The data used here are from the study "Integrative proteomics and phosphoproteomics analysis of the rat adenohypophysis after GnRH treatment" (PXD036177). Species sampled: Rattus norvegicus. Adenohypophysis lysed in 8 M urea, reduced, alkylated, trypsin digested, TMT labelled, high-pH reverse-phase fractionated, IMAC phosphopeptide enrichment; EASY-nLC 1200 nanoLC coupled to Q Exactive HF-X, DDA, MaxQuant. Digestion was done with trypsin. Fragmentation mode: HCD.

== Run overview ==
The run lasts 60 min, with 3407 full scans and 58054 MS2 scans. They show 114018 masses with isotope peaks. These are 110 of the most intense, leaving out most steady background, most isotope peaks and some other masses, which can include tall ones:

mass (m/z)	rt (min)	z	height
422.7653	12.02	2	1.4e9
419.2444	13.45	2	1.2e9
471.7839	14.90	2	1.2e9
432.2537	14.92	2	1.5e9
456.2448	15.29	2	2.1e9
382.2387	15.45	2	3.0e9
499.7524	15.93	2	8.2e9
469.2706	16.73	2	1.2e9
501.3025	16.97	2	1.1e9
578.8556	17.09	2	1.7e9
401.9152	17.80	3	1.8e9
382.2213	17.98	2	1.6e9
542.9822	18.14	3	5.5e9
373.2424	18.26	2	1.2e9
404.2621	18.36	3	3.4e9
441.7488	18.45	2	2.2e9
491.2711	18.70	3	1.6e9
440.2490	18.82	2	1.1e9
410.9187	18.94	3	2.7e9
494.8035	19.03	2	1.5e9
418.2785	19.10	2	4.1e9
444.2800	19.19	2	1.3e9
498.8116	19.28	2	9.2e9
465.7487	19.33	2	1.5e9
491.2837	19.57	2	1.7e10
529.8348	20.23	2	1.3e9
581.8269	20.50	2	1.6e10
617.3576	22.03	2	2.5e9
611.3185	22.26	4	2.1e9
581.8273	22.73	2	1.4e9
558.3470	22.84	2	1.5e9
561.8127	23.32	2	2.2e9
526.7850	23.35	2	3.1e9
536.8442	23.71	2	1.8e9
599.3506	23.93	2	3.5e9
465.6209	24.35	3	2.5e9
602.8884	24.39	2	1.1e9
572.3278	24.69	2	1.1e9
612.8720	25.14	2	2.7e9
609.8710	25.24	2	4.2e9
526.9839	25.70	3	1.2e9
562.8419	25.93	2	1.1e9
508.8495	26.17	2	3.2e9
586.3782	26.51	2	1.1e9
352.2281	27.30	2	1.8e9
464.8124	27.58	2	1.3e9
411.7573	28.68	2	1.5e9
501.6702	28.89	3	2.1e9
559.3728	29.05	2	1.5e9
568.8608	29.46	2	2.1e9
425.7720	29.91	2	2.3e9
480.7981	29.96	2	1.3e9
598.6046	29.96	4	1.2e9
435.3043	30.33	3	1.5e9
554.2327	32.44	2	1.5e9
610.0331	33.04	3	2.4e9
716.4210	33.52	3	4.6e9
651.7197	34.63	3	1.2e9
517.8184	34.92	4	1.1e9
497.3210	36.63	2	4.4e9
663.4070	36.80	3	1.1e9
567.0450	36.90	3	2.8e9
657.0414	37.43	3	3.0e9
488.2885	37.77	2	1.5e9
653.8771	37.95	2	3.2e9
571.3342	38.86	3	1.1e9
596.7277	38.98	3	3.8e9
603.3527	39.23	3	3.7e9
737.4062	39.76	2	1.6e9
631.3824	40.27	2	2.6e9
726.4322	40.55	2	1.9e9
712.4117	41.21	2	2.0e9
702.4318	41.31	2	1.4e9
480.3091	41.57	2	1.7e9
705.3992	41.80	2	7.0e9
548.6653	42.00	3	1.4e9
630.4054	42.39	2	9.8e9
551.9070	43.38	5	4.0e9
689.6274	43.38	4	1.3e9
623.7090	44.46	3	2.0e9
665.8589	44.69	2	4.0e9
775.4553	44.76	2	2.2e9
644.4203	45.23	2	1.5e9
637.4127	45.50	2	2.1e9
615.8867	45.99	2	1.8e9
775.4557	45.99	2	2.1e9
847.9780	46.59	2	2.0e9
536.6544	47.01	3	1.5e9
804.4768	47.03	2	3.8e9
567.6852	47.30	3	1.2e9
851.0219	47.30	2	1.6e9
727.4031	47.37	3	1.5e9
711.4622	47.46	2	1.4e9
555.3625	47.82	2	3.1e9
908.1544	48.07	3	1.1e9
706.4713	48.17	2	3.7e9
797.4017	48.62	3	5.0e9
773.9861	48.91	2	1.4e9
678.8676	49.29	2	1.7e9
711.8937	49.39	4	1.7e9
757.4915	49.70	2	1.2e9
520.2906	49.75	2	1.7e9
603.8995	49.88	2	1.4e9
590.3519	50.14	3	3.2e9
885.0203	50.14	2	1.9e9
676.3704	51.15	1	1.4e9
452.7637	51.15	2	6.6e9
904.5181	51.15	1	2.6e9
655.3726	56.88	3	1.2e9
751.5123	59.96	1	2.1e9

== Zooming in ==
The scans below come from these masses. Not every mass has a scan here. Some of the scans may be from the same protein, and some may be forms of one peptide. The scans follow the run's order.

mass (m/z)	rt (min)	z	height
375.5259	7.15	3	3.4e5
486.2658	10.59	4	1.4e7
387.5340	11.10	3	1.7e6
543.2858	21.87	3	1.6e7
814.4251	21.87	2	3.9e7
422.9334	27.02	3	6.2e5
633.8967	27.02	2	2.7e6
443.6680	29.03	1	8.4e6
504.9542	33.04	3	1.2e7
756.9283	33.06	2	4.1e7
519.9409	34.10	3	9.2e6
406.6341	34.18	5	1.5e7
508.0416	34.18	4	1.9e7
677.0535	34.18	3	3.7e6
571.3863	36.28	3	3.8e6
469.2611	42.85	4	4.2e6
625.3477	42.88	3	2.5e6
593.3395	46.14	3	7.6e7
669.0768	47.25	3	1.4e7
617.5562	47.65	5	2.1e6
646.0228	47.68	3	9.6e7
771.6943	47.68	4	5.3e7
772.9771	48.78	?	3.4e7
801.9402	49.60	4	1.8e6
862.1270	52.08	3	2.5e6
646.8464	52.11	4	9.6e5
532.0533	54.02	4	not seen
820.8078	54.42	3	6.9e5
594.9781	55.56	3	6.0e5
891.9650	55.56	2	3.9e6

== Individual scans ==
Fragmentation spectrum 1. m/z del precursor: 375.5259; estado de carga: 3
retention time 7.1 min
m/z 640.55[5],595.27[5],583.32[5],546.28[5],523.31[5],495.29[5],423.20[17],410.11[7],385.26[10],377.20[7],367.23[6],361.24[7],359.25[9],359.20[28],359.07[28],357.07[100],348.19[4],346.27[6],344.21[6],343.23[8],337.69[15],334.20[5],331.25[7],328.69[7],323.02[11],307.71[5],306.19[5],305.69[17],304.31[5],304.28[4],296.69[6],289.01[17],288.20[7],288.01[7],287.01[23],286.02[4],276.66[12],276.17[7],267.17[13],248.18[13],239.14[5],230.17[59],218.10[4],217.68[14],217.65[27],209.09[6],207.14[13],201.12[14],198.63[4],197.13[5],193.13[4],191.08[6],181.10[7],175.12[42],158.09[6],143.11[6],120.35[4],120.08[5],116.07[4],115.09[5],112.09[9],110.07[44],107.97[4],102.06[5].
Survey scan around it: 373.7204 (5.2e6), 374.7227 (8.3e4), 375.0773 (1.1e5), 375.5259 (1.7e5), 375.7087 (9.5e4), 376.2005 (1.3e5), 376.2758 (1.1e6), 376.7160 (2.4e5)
Peak identities: none made
Putative IDs: unassigned

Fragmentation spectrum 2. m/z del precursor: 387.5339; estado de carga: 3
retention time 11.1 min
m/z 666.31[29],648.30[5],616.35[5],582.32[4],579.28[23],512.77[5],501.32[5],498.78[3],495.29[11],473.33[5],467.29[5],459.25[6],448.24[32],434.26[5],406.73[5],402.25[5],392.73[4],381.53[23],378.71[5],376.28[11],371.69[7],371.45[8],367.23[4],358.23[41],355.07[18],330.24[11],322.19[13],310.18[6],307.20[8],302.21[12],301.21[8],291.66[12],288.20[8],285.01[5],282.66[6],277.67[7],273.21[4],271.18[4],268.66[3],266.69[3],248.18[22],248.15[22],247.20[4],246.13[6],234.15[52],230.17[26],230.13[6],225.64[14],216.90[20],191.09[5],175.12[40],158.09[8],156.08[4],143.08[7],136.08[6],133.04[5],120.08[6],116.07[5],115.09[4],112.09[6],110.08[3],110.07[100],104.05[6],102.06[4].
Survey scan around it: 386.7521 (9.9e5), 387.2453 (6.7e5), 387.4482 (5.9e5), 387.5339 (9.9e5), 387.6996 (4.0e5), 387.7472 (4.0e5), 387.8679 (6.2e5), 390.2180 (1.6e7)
Peak identities: y1 +R = 175.12, y2 +I = 288.20, y3 +C(cam) = 448.24, y4 +M = 579.28, y5 +S = 666.31, b1 +(tmt)-Q = 358.23, b2 +H = 495.29, b2^2+ = 248.15, b3 +S = 582.32, b3^2+ = 291.66, y1-17 = 158.09, y2-17 = 271.18, y5-18 = 648.30, b3-18^2+ = 282.66, a1 = 330.24, a2 = 467.29, parent-18^3+ = 381.53, M immonium = 104.05, H immonium = 110.07, R-17 immonium = 112.09, C(cam) immonium = 133.04, tag ion = 230.17
Putative IDs:
#1 (tmt)-QHSMC(cam)IR (confidence 0.99)
From: Galactocerebrosidase (Galc, G3V6H1)

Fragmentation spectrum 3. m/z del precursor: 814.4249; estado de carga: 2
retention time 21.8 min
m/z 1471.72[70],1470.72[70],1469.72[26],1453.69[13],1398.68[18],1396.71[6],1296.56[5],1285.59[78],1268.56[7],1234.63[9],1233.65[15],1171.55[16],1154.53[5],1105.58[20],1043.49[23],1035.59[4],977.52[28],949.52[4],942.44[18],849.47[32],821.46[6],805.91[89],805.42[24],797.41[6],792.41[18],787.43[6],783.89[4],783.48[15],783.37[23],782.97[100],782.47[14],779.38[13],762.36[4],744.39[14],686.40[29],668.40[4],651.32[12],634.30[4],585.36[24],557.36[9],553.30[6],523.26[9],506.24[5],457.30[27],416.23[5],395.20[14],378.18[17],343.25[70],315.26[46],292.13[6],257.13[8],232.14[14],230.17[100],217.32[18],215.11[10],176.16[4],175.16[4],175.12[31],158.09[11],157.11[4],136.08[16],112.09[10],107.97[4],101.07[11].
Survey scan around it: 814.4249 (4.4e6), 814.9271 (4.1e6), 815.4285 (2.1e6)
Peak identities: y1 +R = 175.12, y2 +G = 232.14, y3 +Y = 395.20, y4 +Q = 523.26, y5 +Q = 651.32, y6 +Q = 779.38, y7 +Y = 942.44, y8 +T = 1043.49, y9 +Q = 1171.55, y10 +N = 1285.59, b1 +(tmt)-I = 343.25, b2 +N = 457.30, b3 +Q = 585.36, b4 +T = 686.40, b5 +Y = 849.47, b6 +Q = 977.52, b7 +Q = 1105.58, b8 +Q = 1233.65, b9 +Y = 1396.71, y1-18 = 157.11, y1-17 = 158.09, y2-17 = 215.11, y3-17 = 378.18, y4-17 = 506.24, y5-17 = 634.30, y6-17 = 762.36, y9-17 = 1154.53, y10-17 = 1268.56, b4-18 = 668.40, a1 = 315.26, a3 = 557.36, parent-18^2+ = 805.42, parent-17^2+ = 805.91, QQ internal = 257.13, YQ internal = 292.13, Q immonium = 101.07, R-17 immonium = 112.09, Y immonium = 136.08, tag ion = 230.17
Putative IDs:
#1 (tmt)-INQTYQQQYGR (confidence 0.99)
From: Annexin A4 (Anxa4, P55260)

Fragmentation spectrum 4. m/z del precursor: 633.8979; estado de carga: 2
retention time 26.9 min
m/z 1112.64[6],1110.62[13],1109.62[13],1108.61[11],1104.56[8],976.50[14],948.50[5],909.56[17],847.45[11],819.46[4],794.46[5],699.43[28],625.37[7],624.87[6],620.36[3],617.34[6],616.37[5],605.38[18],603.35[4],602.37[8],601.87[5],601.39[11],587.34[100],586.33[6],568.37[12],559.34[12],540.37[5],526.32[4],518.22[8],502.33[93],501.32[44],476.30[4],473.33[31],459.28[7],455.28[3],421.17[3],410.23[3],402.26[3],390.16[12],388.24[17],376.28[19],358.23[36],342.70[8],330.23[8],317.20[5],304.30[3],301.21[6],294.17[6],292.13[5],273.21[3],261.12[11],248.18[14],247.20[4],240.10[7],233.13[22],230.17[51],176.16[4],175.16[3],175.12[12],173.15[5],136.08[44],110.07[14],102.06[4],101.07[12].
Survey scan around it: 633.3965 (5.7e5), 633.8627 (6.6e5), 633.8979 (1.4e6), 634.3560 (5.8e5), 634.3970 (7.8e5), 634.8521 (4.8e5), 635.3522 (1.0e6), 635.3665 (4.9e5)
Peak identities: y1 +K(tmt) = 376.28, y2 +P = 473.33, y4 +PE = 699.43, y6 +PI = 909.56, b1 +(tmt)-Q = 358.23, b2 +P = 455.28, b3 +I = 568.37, b5 +PE = 794.46, a1 = 330.23, a3 = 540.37, Q immonium = 101.07, E immonium = 102.06, tag ion = 230.17
Putative IDs:
#1 (tmt)-QPIPEPK(tmt) (confidence 0.99)
From: Midasin (Mdn1, A0A0G2K9L9)

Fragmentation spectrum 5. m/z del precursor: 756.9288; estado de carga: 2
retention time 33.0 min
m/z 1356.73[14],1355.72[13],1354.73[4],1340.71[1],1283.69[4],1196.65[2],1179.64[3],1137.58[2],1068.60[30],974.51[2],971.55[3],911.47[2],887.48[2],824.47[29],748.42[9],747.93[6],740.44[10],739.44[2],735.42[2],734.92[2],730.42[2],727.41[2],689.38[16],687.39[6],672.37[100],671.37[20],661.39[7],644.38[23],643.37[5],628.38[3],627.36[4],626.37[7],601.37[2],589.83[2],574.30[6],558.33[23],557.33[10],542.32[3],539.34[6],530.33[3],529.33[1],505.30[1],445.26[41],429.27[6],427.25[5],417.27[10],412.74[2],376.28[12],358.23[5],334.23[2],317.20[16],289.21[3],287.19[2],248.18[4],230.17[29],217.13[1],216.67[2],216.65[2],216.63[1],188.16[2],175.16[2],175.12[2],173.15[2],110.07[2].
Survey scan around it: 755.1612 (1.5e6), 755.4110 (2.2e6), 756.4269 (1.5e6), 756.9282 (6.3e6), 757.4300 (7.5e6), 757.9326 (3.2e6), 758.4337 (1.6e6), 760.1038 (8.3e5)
Peak identities: y1 +K(tmt) = 376.28, y2 +Y = 539.34, y3 +S = 626.37, y4 +T = 727.41, y5 +P = 824.47, y5^2+ = 412.74, y6 +F = 971.55, y7 +P = 1068.60, y8 +Q = 1196.65, b1 +(tmt)-S = 317.20, b2 +Q = 445.26, b3 +P = 542.32, b4 +F = 689.38, b6 +PT = 887.48, b7 +S = 974.51, b8 +Y = 1137.58, y8-18^2+ = 589.83, b2-18 = 427.25, b4-18 = 671.37, a1 = 289.21, a2 = 417.27, a4 = 661.39, parent-18^2+ = 747.93, parent-17^2+ = 748.42, tag ion = 230.17
Putative IDs:
#1 (tmt)-SQPFPTSYK(tmt) (confidence 0.99)
From: Galactocerebrosidase (Galc, G3V6H1)

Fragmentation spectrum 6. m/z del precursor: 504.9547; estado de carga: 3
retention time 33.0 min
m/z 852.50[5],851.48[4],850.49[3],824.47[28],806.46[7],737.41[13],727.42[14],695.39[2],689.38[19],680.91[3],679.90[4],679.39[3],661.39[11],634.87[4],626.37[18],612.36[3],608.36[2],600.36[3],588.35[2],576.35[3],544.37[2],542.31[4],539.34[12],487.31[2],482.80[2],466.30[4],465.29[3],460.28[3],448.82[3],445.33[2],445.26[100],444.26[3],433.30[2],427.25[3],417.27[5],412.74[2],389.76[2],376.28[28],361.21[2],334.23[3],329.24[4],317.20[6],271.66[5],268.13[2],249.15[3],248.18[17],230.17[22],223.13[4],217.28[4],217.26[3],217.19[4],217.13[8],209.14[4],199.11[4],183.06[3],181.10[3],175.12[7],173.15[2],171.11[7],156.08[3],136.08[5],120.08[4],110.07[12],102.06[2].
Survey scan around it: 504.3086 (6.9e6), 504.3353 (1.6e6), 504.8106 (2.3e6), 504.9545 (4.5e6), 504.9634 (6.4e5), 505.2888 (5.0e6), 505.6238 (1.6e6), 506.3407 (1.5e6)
Same neutral mass as scan 5, at another charge and at about the same time. Recurring here: scan 5's b3, b4, y1, y2, y3, y4, y5 and y5^2+.
Peak identities: y1 +K(tmt) = 376.28, y2 +Y = 539.34, y3 +S = 626.37, y4 +T = 727.42, y5 +P = 824.47, y5^2+ = 412.74, b1 +(tmt)-S = 317.20, b2 +Q = 445.26, b3 +P = 542.31, b4 +F = 689.38, y3-18 = 608.36, y5-18 = 806.46, b2-18 = 427.25, a2 = 417.27, a4 = 661.39, PT-28 internal = 171.11, PT-18 internal = 181.10, PT internal = 199.11, F immonium = 120.08, Y immonium = 136.08, tag ion = 230.17
Putative IDs:
#1 (tmt)-SQPFPTSYK(tmt) (confidence 0.99)
From: Galactocerebrosidase (Galc, G3V6H1)

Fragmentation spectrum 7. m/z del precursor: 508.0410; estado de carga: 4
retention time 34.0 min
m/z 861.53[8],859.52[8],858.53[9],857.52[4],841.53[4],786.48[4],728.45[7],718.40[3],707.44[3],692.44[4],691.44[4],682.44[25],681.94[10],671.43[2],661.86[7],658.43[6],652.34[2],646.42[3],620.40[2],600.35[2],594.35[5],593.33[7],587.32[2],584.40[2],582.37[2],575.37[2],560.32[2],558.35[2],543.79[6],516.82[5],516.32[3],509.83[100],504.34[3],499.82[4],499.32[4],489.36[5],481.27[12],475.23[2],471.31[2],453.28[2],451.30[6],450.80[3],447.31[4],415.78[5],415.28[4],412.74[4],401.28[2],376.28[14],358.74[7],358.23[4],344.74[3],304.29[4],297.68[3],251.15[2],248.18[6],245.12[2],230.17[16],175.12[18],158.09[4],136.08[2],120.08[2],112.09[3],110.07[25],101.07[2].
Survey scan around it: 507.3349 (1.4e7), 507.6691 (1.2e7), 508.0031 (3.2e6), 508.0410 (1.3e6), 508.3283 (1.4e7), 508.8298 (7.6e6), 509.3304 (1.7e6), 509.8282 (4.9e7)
Peak identities: y1 +R = 175.12, y4^2+ +EYK(tmt) = 412.74, y6^2+ +FD = 543.79, y7^2+ +V = 593.33, y8^2+ +H = 661.86, y9^2+ +L = 718.40, b2 +(tmt)-NH = 481.27, b3 +L = 594.35, b3^2+ = 297.68, b4 +L = 707.44, y1-17 = 158.09, a2 = 453.28, H immonium = 110.07, R-17 immonium = 112.09, F immonium = 120.08, Y immonium = 136.08, tag ion = 230.17
Putative IDs:
#1 (tmt)-NHLLHVFDEYK(tmt)R (confidence 0.99)
From: Annexin A4 (Anxa4, P55260)

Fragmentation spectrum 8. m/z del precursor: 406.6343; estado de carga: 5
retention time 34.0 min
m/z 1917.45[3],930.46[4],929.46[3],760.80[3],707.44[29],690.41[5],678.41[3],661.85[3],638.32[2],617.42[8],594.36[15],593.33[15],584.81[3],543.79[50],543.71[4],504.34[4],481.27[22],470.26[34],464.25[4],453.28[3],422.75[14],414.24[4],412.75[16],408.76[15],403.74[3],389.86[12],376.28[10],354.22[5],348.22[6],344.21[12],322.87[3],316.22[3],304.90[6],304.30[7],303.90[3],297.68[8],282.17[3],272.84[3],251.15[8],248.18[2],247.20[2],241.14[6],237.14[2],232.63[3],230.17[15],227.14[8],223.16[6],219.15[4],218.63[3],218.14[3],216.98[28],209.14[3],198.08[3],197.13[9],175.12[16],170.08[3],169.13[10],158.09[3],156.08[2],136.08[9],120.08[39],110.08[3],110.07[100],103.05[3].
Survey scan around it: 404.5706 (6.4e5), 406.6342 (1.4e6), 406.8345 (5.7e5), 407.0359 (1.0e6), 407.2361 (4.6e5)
The same neutral mass as scan 7, at another charge and at about the same time. Shared peaks include scan 7's b3, b3^2+, b4, y1, y4^2+, y6^2+, y7^2+ and y8^2+.
Peak identities: y1 +R = 175.12, y3^2+ +YK(tmt) = 348.22, y4^2+ +E = 412.75, y5^2+ +D = 470.26, y6^2+ +F = 543.79, y7^2+ +V = 593.33, y8^2+ +H = 661.85, b1 +(tmt)-N = 344.21, b2 +H = 481.27, b2^2+ = 241.14, b3 +L = 594.36, b3^2+ = 297.68, b4 +L = 707.44, b4^2+ = 354.22, b5^2+ +H = 422.75, b5^3+ = 282.17, y1-17 = 158.09, y3-17 = 678.41, y4-18^2+ = 403.74, y7-17^2+ = 584.81, b2-17 = 464.25, b2-17^2+ = 232.63, b4-17 = 690.41, b5-17^2+ = 414.24, a1 = 316.22, a2 = 453.28, HV-28 internal = 209.14, HL-28 internal = 223.16, HV internal = 237.14, HL internal = 251.15, H immonium = 110.07, F immonium = 120.08, Y immonium = 136.08, tag ion = 230.17
Putative IDs:
#1 (tmt)-NHLLHVFDEYK(tmt)R (confidence 0.99)
From: Annexin A4 (Anxa4, P55260)

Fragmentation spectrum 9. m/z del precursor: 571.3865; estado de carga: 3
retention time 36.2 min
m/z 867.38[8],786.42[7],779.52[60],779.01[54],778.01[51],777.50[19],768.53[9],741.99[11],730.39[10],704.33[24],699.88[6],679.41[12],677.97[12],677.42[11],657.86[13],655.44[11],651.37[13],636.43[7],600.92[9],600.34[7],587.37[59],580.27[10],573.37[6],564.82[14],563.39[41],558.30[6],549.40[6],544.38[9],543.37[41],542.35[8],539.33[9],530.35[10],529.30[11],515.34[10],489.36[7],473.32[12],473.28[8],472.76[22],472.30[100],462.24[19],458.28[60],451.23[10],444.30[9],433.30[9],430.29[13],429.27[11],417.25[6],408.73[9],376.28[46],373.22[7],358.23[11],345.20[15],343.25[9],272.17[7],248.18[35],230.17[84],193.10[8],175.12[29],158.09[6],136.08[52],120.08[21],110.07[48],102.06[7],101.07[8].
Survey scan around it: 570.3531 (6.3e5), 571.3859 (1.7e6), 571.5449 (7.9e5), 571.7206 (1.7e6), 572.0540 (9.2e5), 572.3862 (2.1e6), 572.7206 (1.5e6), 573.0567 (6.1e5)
Peak identities: y1 +K(tmt) = 376.28, y2 +G = 433.30, y4 +PG = 587.37, y9^2+ = 677.97, b1 +(tmt)-Q = 358.23, b2 +A = 429.27, b3 +L = 542.35, b4 +L = 655.44, b5 +L = 768.53, b6^2+ +K(tmt) = 563.39, Q immonium = 101.07, tag ion = 230.17
Putative IDs:
#1 (tmt)-QALLLK(tmt)PGGK(tmt) (confidence 0.99)
From: CCAAT/enhancer-binding protein zeta (Cebpz, D3ZNU1)

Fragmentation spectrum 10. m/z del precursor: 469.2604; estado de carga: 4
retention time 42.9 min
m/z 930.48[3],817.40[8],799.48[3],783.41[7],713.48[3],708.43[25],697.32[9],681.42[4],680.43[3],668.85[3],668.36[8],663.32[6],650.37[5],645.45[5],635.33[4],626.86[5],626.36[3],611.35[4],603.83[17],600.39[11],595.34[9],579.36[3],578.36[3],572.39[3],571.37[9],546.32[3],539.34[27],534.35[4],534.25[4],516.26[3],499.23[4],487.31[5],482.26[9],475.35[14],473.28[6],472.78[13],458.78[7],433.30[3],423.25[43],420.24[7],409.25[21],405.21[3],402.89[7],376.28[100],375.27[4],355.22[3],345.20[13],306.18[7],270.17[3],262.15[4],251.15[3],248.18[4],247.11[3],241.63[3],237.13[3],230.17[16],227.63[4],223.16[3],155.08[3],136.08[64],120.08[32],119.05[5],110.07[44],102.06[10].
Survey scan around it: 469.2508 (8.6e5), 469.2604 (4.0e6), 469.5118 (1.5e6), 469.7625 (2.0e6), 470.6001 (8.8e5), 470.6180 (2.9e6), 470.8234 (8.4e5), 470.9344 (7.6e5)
Peak identities: y1 +K(tmt) = 376.28, y2 +Y = 539.34, y2^2+ = 270.17, y4 +DE = 783.41, y5 +F = 930.48, b1 +(tmt)-N(deam) = 345.20, b2 +H = 482.26, b2^2+ = 241.63, b3 +L = 595.34, b4 +L = 708.43, b5^2+ +H = 423.25, b6^2+ +V = 472.78, b7^2+ +F = 546.32, b8^2+ +D = 603.83, b8^3+ = 402.89, y3-18 = 650.37, a4 = 680.43, HL-28 internal = 223.16, HV internal = 237.13, HL internal = 251.15, HVFD internal = 499.23, E immonium = 102.06, H immonium = 110.07, F immonium = 120.08, Y immonium = 136.08, tag ion = 230.17
Putative IDs:
#1 (tmt)-N(deam)HLLHVFDEYK(tmt) (confidence 0.99)
From: Annexin A4 (Anxa4, P55260)

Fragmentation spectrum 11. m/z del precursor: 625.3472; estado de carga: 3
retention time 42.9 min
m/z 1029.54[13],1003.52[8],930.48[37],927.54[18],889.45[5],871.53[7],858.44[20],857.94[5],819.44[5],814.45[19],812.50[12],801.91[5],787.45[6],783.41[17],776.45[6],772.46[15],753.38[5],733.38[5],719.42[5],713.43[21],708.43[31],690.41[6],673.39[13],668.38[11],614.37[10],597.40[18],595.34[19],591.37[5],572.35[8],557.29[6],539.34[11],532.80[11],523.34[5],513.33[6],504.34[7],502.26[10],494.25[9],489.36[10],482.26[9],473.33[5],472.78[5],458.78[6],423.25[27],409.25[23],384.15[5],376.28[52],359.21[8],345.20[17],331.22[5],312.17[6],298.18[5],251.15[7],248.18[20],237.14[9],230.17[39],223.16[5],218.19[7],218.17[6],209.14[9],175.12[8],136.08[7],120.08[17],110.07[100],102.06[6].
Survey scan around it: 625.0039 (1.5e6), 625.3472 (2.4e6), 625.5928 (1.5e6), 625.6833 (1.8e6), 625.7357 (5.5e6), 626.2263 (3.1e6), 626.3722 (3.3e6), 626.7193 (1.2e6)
The same neutral mass as scan 10, at another charge and at about the same time. The peaks in common include that scan's b3, b4, b5^2+, b6^2+, y1, y2, y4 and y5.
Peak identities: y1 +K(tmt) = 376.28, y2 +Y = 539.34, y3 +E = 668.38, y4 +D = 783.41, y5 +F = 930.48, y6 +V = 1029.54, b1 +(tmt)-N(deam) = 345.20, b2 +H = 482.26, b3 +L = 595.34, b3^2+ = 298.18, b4 +L = 708.43, b5^2+ +H = 423.25, b6^2+ +V = 472.78, b4-18 = 690.41, HV-28 internal = 209.14, HL-28 internal = 223.16, HV internal = 237.14, HL internal = 251.15, E immonium = 102.06, H immonium = 110.07, F immonium = 120.08, Y immonium = 136.08, tag ion = 230.17
Putative IDs:
#1 (tmt)-N(deam)HLLHVFDEYK(tmt) (confidence 0.99)
From: Annexin A4 (Anxa4, P55260)

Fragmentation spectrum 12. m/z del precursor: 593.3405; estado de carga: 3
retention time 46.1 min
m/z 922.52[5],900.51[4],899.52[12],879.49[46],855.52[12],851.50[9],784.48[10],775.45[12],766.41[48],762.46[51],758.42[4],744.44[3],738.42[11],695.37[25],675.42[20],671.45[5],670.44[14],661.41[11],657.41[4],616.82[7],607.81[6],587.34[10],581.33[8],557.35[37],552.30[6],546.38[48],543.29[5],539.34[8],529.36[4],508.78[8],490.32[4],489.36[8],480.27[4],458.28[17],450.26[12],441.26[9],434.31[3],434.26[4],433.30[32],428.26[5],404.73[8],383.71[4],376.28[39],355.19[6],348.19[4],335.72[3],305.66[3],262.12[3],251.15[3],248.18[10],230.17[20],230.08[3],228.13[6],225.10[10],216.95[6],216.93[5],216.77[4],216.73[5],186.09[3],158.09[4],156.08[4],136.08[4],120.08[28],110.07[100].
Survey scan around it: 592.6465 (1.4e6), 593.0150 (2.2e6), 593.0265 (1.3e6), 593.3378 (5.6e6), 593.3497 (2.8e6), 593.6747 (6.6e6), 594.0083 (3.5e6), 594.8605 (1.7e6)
Peak identities: y1 +K(tmt) = 376.28, y2 +G = 433.30, y3 +L = 546.38, y4 +E = 675.42, y5 +S = 762.46, y6 +H = 899.52, y6^2+ = 450.26, b2 +(tmt)-GF = 434.26, b3 +F = 581.33, b4 +N = 695.37, b5 +A = 766.41, b6 +L = 879.49, b7^2+ +H = 508.78, b8^2+ +S = 552.30, b9^2+ +E = 616.82, y3-17 = 529.36, y6-18^2+ = 441.26, b8-18^2+ = 543.29, b9-18^2+ = 607.81, a5 = 738.42, a6 = 851.50, parent-18^3+ = 587.34, NA-28 internal = 158.09, NA internal = 186.09, HS internal = 225.10, LH internal = 251.15, FN internal = 262.12, H immonium = 110.07, F immonium = 120.08, tag ion = 230.17
Putative IDs:
#1 (tmt)-GFFNALHSELGK(tmt) (confidence 0.99)
From: Dehydrogenase/reductase 7 (Dhrs7, D4A0T8)

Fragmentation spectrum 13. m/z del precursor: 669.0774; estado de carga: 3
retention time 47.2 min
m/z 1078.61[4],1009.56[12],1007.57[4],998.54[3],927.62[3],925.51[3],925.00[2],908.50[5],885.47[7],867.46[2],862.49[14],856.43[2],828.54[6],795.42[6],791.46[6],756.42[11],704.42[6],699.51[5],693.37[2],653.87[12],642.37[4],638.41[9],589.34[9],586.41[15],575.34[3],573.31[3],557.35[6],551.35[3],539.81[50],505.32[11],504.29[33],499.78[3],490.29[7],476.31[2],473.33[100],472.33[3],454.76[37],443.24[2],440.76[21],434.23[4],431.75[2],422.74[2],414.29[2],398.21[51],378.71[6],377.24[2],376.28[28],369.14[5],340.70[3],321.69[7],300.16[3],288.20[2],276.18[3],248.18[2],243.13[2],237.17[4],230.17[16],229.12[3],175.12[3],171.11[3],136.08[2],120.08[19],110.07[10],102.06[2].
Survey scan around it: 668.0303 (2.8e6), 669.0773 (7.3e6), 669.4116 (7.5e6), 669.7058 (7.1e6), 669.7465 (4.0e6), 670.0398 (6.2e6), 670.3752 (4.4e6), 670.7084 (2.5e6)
Peak identities: y1 +K(tmt) = 376.28, y2 +P = 473.33, y2^2+ = 237.17, y3 +L = 586.41, y5 +EL = 828.54, b2 +(tmt)-AI = 414.29, b3 +H = 551.35, b3^2+ = 276.18, b4^2+ +E = 340.70, b5 +D = 795.42, b5^2+ = 398.21, b6 +I = 908.50, b6^2+ = 454.76, b7 +V = 1007.57, b7^2+ = 504.29, b8 +A = 1078.61, b8^2+ = 539.81, b9^2+ +V = 589.34, b10^2+ +E = 653.87, VA internal = 171.11, DI internal = 229.12, EL internal = 243.13, AVE internal = 300.16, E immonium = 102.06, H immonium = 110.07, tag ion = 230.17
Putative IDs:
#1 (tmt)-AIHEDIVAVELLPK(tmt) (confidence 0.99)
From: DIS3 homolog, exosome endoribonuclease and 3'-5' exoribonuclease (Dis3, F7EPZ4)
Apparently also in the isolation window: (tmt)-FVLDSAFLEGGHEK(tmt)/3 at m/z 669.71, with b2 = 476.31, y2 = 505.32, y3 = 642.37, b4 = 704.42, y5 = 756.42, b5 = 791.46, b6 = 862.49, y6 = 885.47, b7 = 1009.56

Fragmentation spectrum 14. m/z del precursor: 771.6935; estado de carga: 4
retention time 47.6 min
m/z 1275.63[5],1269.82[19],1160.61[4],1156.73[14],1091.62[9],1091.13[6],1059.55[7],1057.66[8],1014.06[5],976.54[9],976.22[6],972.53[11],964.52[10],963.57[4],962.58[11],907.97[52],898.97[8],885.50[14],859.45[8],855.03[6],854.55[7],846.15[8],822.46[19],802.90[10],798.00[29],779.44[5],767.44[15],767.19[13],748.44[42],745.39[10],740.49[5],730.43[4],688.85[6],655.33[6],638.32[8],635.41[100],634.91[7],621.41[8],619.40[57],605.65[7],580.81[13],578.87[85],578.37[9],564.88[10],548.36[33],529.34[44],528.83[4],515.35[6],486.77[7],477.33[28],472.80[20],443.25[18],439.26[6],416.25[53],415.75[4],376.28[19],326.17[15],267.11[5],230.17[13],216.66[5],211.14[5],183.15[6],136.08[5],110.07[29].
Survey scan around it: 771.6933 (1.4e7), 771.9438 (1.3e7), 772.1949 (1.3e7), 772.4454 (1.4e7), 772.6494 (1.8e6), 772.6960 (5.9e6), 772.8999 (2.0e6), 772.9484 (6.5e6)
Peak identities: y1 +K(tmt) = 376.28, y2 +T = 477.33, y3 +A = 548.36, y4 +A = 619.40, y5 +E = 748.44, y6 +H = 885.50, y6^2+ = 443.25, y7 +S = 972.53, y7^2+ = 486.77, y8 +S = 1059.55, y9 +T = 1160.61, y9^2+ = 580.81, y10 +D = 1275.63, y10^2+ = 638.32, y11^2+ +T = 688.85, y12^2+ +L = 745.39, y13^2+ +D = 802.90, y14^2+ +L = 859.45, y15^2+ +P = 907.97, y15^3+ = 605.65, y16^2+ +L = 964.52, y17^2+ +V = 1014.06, b3^2+ +(tmt)-EK(tmt)D = 416.25, b4^2+ +I = 472.80, b5 +L = 1057.66, b5^2+ = 529.34, b6 +V = 1156.73, b6^2+ = 578.87, b7 +L = 1269.82, b7^2+ = 635.41, b9^2+ +PL = 740.49, b10^2+ +D = 798.00, b11^2+ +L = 854.55, b13^2+ +TD = 962.58, b17^3+ = 779.44, b18^3+ +E = 822.46, b19^3+ +A = 846.15, y5-18 = 730.43, y15-18^2+ = 898.97, b16-18^2+ = 1091.13, b16-17^2+ = 1091.62, parent-18^4+ = 767.19, parent-17^4+ = 767.44, LP-28 internal = 183.15, LP internal = 211.14, HE internal = 267.11, PLD internal = 326.17, LPLD internal = 439.26, PLDLTD internal = 655.33, H immonium = 110.07, tag ion = 230.17
Putative IDs:
#1 (tmt)-EK(tmt)DILVLPLDLTDTSSHEAATK(tmt) (confidence 0.99)
From: Dehydrogenase/reductase 7 (Dhrs7, D4A0T8)

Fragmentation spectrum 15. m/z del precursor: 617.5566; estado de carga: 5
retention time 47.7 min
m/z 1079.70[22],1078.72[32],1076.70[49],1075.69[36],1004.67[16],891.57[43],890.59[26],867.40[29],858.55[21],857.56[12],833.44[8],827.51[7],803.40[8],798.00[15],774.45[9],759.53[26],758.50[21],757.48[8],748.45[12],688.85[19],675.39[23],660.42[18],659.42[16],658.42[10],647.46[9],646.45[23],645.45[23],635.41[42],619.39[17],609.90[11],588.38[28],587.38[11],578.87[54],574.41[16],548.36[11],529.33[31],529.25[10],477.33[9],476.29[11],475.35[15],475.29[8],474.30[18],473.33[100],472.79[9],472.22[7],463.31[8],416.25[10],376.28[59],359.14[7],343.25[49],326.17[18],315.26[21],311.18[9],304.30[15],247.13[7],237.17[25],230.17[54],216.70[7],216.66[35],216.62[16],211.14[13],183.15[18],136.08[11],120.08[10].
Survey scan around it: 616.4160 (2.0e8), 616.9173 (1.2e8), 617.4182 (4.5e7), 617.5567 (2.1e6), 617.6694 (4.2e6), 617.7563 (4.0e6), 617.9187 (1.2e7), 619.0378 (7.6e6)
The same neutral mass as scan 14, at another charge and at about the same time. The peaks in common include scan 14's b6^2+, b7^2+, b10^2+, y1, y2, y3, y5 and y11^2+.
Peak identities: y1 +K(tmt) = 376.28, y2 +T = 477.33, y3 +A = 548.36, y5 +EA = 748.45, y11^2+ = 688.85, b3^2+ +(tmt)-EK(tmt)D = 416.25, b4^2+ +I = 472.79, b5^2+ +L = 529.33, b6^2+ +V = 578.87, b7^2+ +L = 635.41, b10^2+ +PLD = 798.00, PLD internal = 326.17, tag ion = 230.17
Putative IDs:
#1 (tmt)-EK(tmt)DILVLPLDLTDTSSHEAATK(tmt) (confidence 0.99)
From: Dehydrogenase/reductase 7 (Dhrs7, D4A0T8)

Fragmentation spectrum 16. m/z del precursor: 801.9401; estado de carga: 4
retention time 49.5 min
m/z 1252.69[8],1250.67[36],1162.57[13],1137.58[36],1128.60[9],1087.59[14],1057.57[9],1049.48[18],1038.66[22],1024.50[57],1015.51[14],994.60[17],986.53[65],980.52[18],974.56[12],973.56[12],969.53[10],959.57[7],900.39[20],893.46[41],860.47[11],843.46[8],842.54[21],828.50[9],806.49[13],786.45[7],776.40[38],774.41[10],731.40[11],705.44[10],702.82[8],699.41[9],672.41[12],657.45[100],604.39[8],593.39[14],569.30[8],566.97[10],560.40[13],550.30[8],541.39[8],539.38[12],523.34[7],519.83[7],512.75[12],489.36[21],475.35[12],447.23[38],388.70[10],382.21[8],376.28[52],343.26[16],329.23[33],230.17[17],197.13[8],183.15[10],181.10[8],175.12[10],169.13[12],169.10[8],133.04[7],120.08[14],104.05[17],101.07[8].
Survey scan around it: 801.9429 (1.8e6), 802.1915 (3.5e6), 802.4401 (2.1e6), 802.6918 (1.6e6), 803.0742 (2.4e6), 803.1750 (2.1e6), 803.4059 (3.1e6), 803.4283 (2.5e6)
Peak identities: none made
Putative IDs: no peptide assigned

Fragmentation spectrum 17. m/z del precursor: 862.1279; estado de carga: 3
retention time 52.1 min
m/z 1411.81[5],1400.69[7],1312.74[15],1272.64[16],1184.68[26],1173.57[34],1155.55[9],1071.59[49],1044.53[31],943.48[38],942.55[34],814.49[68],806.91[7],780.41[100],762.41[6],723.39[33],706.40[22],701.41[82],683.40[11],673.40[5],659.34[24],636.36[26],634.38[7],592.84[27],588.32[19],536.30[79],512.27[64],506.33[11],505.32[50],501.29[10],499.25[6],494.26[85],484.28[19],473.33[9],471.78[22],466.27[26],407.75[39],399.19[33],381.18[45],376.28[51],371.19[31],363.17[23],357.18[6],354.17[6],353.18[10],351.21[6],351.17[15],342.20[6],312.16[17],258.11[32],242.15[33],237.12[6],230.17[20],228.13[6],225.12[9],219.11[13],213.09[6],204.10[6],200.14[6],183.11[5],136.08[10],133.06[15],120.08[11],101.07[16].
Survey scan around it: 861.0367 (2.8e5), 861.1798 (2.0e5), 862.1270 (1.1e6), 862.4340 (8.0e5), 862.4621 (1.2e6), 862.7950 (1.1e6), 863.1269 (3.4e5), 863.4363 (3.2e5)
Peak identities: y1 +K(tmt) = 376.28, y2 +E = 505.32, y3 +M = 636.36, y4 +S = 723.39, y5 +G = 780.41, y6 +Y = 943.48, y7 +T = 1044.53, y8 +E = 1173.57, y9 +V = 1272.64, y10 +Q = 1400.69, b3 +(tmt)-EAA = 501.29, b4 +S = 588.32, b5 +I = 701.41, b6 +L = 814.49, b7 +Q = 942.55, b8 +E = 1071.59, b9 +L = 1184.68, b10 +Q = 1312.74, b11 +V = 1411.81, y5-18 = 762.41, y8-18 = 1155.55, b5-18 = 683.40, QV-28 internal = 200.14, QV internal = 228.13, LQ internal = 242.15, QE internal = 258.11, LQE-18 internal = 353.18, QVE internal = 357.18, LQE internal = 371.19, ILQE internal = 484.28, QELQ internal = 499.25, Q immonium = 101.07, Y immonium = 136.08, tag ion = 230.17
Putative IDs:
#1 (tmt)-EAASILQELQVETYGSMEK(tmt) (confidence 0.99)
From: 26S proteasome non-ATPase regulatory subunit 12 (Psmd12, Q5XIC6)

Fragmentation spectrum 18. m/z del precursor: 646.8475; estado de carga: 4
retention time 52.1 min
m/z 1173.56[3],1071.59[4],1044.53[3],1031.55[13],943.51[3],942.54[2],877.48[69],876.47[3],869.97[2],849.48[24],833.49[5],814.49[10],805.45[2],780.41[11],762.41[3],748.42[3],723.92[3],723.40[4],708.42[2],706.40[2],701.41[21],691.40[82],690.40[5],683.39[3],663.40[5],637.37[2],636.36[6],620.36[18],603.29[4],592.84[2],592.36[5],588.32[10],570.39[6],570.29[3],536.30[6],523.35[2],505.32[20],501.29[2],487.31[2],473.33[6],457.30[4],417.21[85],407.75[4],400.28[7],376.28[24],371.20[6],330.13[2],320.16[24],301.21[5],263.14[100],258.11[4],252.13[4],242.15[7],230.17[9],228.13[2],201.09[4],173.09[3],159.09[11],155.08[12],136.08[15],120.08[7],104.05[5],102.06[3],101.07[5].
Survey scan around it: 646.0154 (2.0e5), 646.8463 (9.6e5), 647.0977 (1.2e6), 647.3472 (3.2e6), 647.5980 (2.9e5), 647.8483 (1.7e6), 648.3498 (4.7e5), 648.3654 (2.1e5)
The same neutral mass as scan 17, in a different charge state and at about the same time. Recurring here: scan 17's b8, y1, y2, y3, y4, y5, y7 and y8.
Peak identities: y1 +K(tmt) = 376.28, y2 +E = 505.32, y3 +M = 636.36, y4 +S = 723.40, y5 +G = 780.41, y7 +TY = 1044.53, y8 +E = 1173.56, b3 +(tmt)-EAA = 501.29, b4 +S = 588.32, b5 +I = 701.41, b6 +L = 814.49, b7 +Q = 942.54, b8 +E = 1071.59, y2-18 = 487.31, y5-18 = 762.41, b5-18 = 683.39, Q immonium = 101.07, E immonium = 102.06, M immonium = 104.05, Y immonium = 136.08, tag ion = 230.17
Putative IDs:
#1 (tmt)-EAASILQELQVETYGSMEK(tmt) (confidence 0.99)
From: 26S proteasome non-ATPase regulatory subunit 12 (Psmd12, Q5XIC6)

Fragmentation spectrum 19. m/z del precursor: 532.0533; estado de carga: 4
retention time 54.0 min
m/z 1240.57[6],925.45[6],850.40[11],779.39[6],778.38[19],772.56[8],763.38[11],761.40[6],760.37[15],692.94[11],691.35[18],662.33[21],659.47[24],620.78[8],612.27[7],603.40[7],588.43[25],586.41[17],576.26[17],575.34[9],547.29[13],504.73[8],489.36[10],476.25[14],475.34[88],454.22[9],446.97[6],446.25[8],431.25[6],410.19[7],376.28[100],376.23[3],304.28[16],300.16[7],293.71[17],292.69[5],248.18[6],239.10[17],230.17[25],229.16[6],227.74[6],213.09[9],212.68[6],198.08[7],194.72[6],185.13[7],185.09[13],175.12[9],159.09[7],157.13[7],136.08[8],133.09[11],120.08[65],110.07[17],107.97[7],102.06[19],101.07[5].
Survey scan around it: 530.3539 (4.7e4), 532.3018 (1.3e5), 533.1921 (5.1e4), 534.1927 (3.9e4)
Peak identities: y1 +K(tmt) = 376.28, y2 +V = 475.34, y3 +I = 588.43, y4 +A = 659.47, y5 +L = 772.56, b2 +(tmt)-SE = 446.25, b3 +T = 547.29, b5 +SG = 691.35, b6 +S = 778.38, b7 +F = 925.45, b10 +EDA = 1240.57, b6-18 = 760.37, AL-28 internal = 157.13, AL internal = 185.13, E immonium = 102.06, F immonium = 120.08, tag ion = 230.17
Putative IDs:
#1 (tmt)-SETSGSFEDALLAIVK(tmt) (confidence 0.99)
From: Annexin A4 (Anxa4, P55260)

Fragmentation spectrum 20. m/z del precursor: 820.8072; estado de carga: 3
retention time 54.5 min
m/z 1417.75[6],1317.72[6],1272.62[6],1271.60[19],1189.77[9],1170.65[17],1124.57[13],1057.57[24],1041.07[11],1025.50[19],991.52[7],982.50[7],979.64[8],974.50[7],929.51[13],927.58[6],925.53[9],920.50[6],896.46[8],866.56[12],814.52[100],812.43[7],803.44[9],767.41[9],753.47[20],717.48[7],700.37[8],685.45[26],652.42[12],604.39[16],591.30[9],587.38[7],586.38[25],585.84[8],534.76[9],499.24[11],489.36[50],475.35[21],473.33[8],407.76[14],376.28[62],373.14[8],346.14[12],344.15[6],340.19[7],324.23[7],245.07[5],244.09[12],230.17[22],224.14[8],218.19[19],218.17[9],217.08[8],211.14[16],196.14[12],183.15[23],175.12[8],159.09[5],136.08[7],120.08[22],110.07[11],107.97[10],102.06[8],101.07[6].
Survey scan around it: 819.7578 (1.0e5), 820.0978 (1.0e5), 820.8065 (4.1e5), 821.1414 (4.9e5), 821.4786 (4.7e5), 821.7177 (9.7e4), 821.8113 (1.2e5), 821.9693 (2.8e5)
Peak identities: y1 +K(tmt) = 376.28, y2 +V = 475.35, y3 +E = 604.39, y4 +L = 717.48, y5 +P = 814.52, y5^2+ = 407.76, b4 = 586.38, b5 +V = 685.45, b7 +ED = 929.51, b8 +Q = 1057.57, b9 +L = 1170.65, b10 +F = 1317.72, LPL internal = 324.23, PLE internal = 340.19, VED internal = 344.15, EDQ internal = 373.14, Q immonium = 101.07, E immonium = 102.06, F immonium = 120.08, tag ion = 230.17
Putative IDs:
#1 (tmt)-SGLVVEDQLFDTLPLEVK(tmt) (confidence 0.99)
From: Volume-regulated anion channel subunit LRRC8D (Lrrc8d, Q5U308)

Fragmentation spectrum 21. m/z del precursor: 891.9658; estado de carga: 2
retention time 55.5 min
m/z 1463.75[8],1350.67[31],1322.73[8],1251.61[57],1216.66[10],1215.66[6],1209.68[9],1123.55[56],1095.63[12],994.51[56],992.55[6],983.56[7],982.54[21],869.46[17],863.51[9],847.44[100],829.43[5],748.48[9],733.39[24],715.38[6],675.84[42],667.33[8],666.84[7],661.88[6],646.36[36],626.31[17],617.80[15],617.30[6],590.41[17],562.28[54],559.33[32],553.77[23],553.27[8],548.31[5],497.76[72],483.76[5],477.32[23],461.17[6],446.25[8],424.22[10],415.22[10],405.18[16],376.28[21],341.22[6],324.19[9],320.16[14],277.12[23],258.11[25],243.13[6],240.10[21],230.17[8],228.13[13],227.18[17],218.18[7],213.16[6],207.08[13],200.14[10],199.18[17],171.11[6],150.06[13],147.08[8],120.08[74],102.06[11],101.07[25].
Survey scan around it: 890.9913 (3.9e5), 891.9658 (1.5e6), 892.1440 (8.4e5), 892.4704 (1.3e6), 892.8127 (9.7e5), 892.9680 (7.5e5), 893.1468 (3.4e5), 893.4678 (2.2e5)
Peak identities: y1 +M = 150.06, y2 +G = 207.08, y3 +L = 320.16, b2 +(tmt)-SE = 446.25, b3 +L = 559.33, b4 +S = 646.36, b5 +S = 733.39, b6 +N = 847.44, b7 +F = 994.51, b8 +E = 1123.55, b9 +Q = 1251.61, b10 +V = 1350.67, b11 +I = 1463.75, b5-18 = 715.38, b6-18 = 829.43, LG internal = 171.11, IL-28 internal = 199.18, QV-28 internal = 200.14, VI internal = 213.16, IL internal = 227.18, QV internal = 228.13, EQ-18 internal = 240.10, EL internal = 243.13, EQ internal = 258.11, FE internal = 277.12, QVI internal = 341.22, FEQ internal = 405.18, Q immonium = 101.07, E immonium = 102.06, F immonium = 120.08, tag ion = 230.17
Putative IDs:
#1 (tmt)-SELSSNFEQVILGM (confidence 0.99)
From: Annexin A4 (Anxa4, P55260)

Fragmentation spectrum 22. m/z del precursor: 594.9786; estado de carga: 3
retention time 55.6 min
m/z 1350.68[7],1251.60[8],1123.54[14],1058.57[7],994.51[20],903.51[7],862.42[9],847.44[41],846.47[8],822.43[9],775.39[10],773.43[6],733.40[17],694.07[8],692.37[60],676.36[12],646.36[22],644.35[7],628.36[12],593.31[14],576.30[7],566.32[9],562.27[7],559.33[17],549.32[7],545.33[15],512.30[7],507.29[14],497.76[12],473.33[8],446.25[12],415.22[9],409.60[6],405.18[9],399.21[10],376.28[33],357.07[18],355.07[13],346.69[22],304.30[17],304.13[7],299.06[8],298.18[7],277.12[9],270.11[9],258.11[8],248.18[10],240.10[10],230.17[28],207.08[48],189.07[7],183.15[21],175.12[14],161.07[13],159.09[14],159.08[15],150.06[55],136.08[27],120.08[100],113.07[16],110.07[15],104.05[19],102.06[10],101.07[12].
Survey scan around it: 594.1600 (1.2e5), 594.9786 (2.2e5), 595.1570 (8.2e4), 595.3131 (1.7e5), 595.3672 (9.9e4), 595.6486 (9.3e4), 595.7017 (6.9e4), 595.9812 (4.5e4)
Same neutral mass as scan 21, at another charge and at about the same time. The peaks in common include that scan's b5, b6, b7, b8, b9, b10, y1 and y2.
Peak identities: y1 +M = 150.06, y2 +G = 207.08, b2 +(tmt)-SE = 446.25, b3 +L = 559.33, b4 +S = 646.36, b5 +S = 733.40, b6 +N = 847.44, b7 +F = 994.51, b8 +E = 1123.54, b9 +Q = 1251.60, b10 +V = 1350.68, y2-18 = 189.07, FEQ internal = 405.18, Q immonium = 101.07, E immonium = 102.06, M immonium = 104.05, F immonium = 120.08, tag ion = 230.17
Putative IDs:
#1 (tmt)-SELSSNFEQVILGM (confidence 0.99)
From: Annexin A4 (Anxa4, P55260)

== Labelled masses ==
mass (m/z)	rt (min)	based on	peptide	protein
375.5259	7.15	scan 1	unknown	-
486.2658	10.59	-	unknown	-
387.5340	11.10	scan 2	(tmt)-QHSMC(cam)IR	Galc
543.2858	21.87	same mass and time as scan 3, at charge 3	(tmt)-INQTYQQQYGR	Anxa4
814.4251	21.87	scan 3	(tmt)-INQTYQQQYGR	Anxa4
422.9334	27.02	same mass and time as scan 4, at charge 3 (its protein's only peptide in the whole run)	(tmt)-QPIPEPK(tmt)	Mdn1 (rests on one peptide)
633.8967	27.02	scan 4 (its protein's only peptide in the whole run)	(tmt)-QPIPEPK(tmt)	Mdn1 (rests on one peptide)
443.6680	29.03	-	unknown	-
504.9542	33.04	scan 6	(tmt)-SQPFPTSYK(tmt)	Galc
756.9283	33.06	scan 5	(tmt)-SQPFPTSYK(tmt)	Galc
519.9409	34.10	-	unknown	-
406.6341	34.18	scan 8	(tmt)-NHLLHVFDEYK(tmt)R	Anxa4
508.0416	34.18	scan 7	(tmt)-NHLLHVFDEYK(tmt)R	Anxa4
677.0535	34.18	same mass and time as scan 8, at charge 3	(tmt)-NHLLHVFDEYK(tmt)R	Anxa4
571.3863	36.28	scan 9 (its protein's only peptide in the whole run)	(tmt)-QALLLK(tmt)PGGK(tmt)	Cebpz (rests on one peptide)
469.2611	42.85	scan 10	(tmt)-N(deam)HLLHVFDEYK(tmt)	Anxa4
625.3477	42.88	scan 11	(tmt)-N(deam)HLLHVFDEYK(tmt)	Anxa4
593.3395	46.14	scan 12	(tmt)-GFFNALHSELGK(tmt)	Dhrs7
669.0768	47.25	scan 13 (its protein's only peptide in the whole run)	(tmt)-AIHEDIVAVELLPK(tmt)	Dis3 (rests on one peptide)
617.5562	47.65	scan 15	(tmt)-EK(tmt)DILVLPLDLTDTSSHEAATK(tmt)	Dhrs7
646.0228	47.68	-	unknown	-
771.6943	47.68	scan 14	(tmt)-EK(tmt)DILVLPLDLTDTSSHEAATK(tmt)	Dhrs7
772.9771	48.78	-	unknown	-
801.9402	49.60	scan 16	unknown	-
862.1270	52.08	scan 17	(tmt)-EAASILQELQVETYGSMEK(tmt)	Psmd12
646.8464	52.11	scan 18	(tmt)-EAASILQELQVETYGSMEK(tmt)	Psmd12
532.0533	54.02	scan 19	(tmt)-SETSGSFEDALLAIVK(tmt)	Anxa4
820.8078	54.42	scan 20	(tmt)-SGLVVEDQLFDTLPLEVK(tmt)	Lrrc8d
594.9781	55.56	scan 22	(tmt)-SELSSNFEQVILGM	Anxa4
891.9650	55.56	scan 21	(tmt)-SELSSNFEQVILGM	Anxa4

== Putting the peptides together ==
- Scans 2, 5 and 6: 2 peptides of Galactocerebrosidase (Galc, G3V6H1). These scans cover residues 390-396 and 483-491 of its 694 residues.
- Scans 3, 7, 8, 10, 11, 19, 21 and 22: 5 peptides of Annexin A4 (Anxa4, P55260). These scans cover residues 70-83, 124-134, 203-214 and 226-241 of its 319 residues.
- Scans 12, 14 and 15: 2 peptides of Dehydrogenase/reductase 7 (Dhrs7, D4A0T8). These scans cover residues 102-123 and 212-223 of its 338 residues.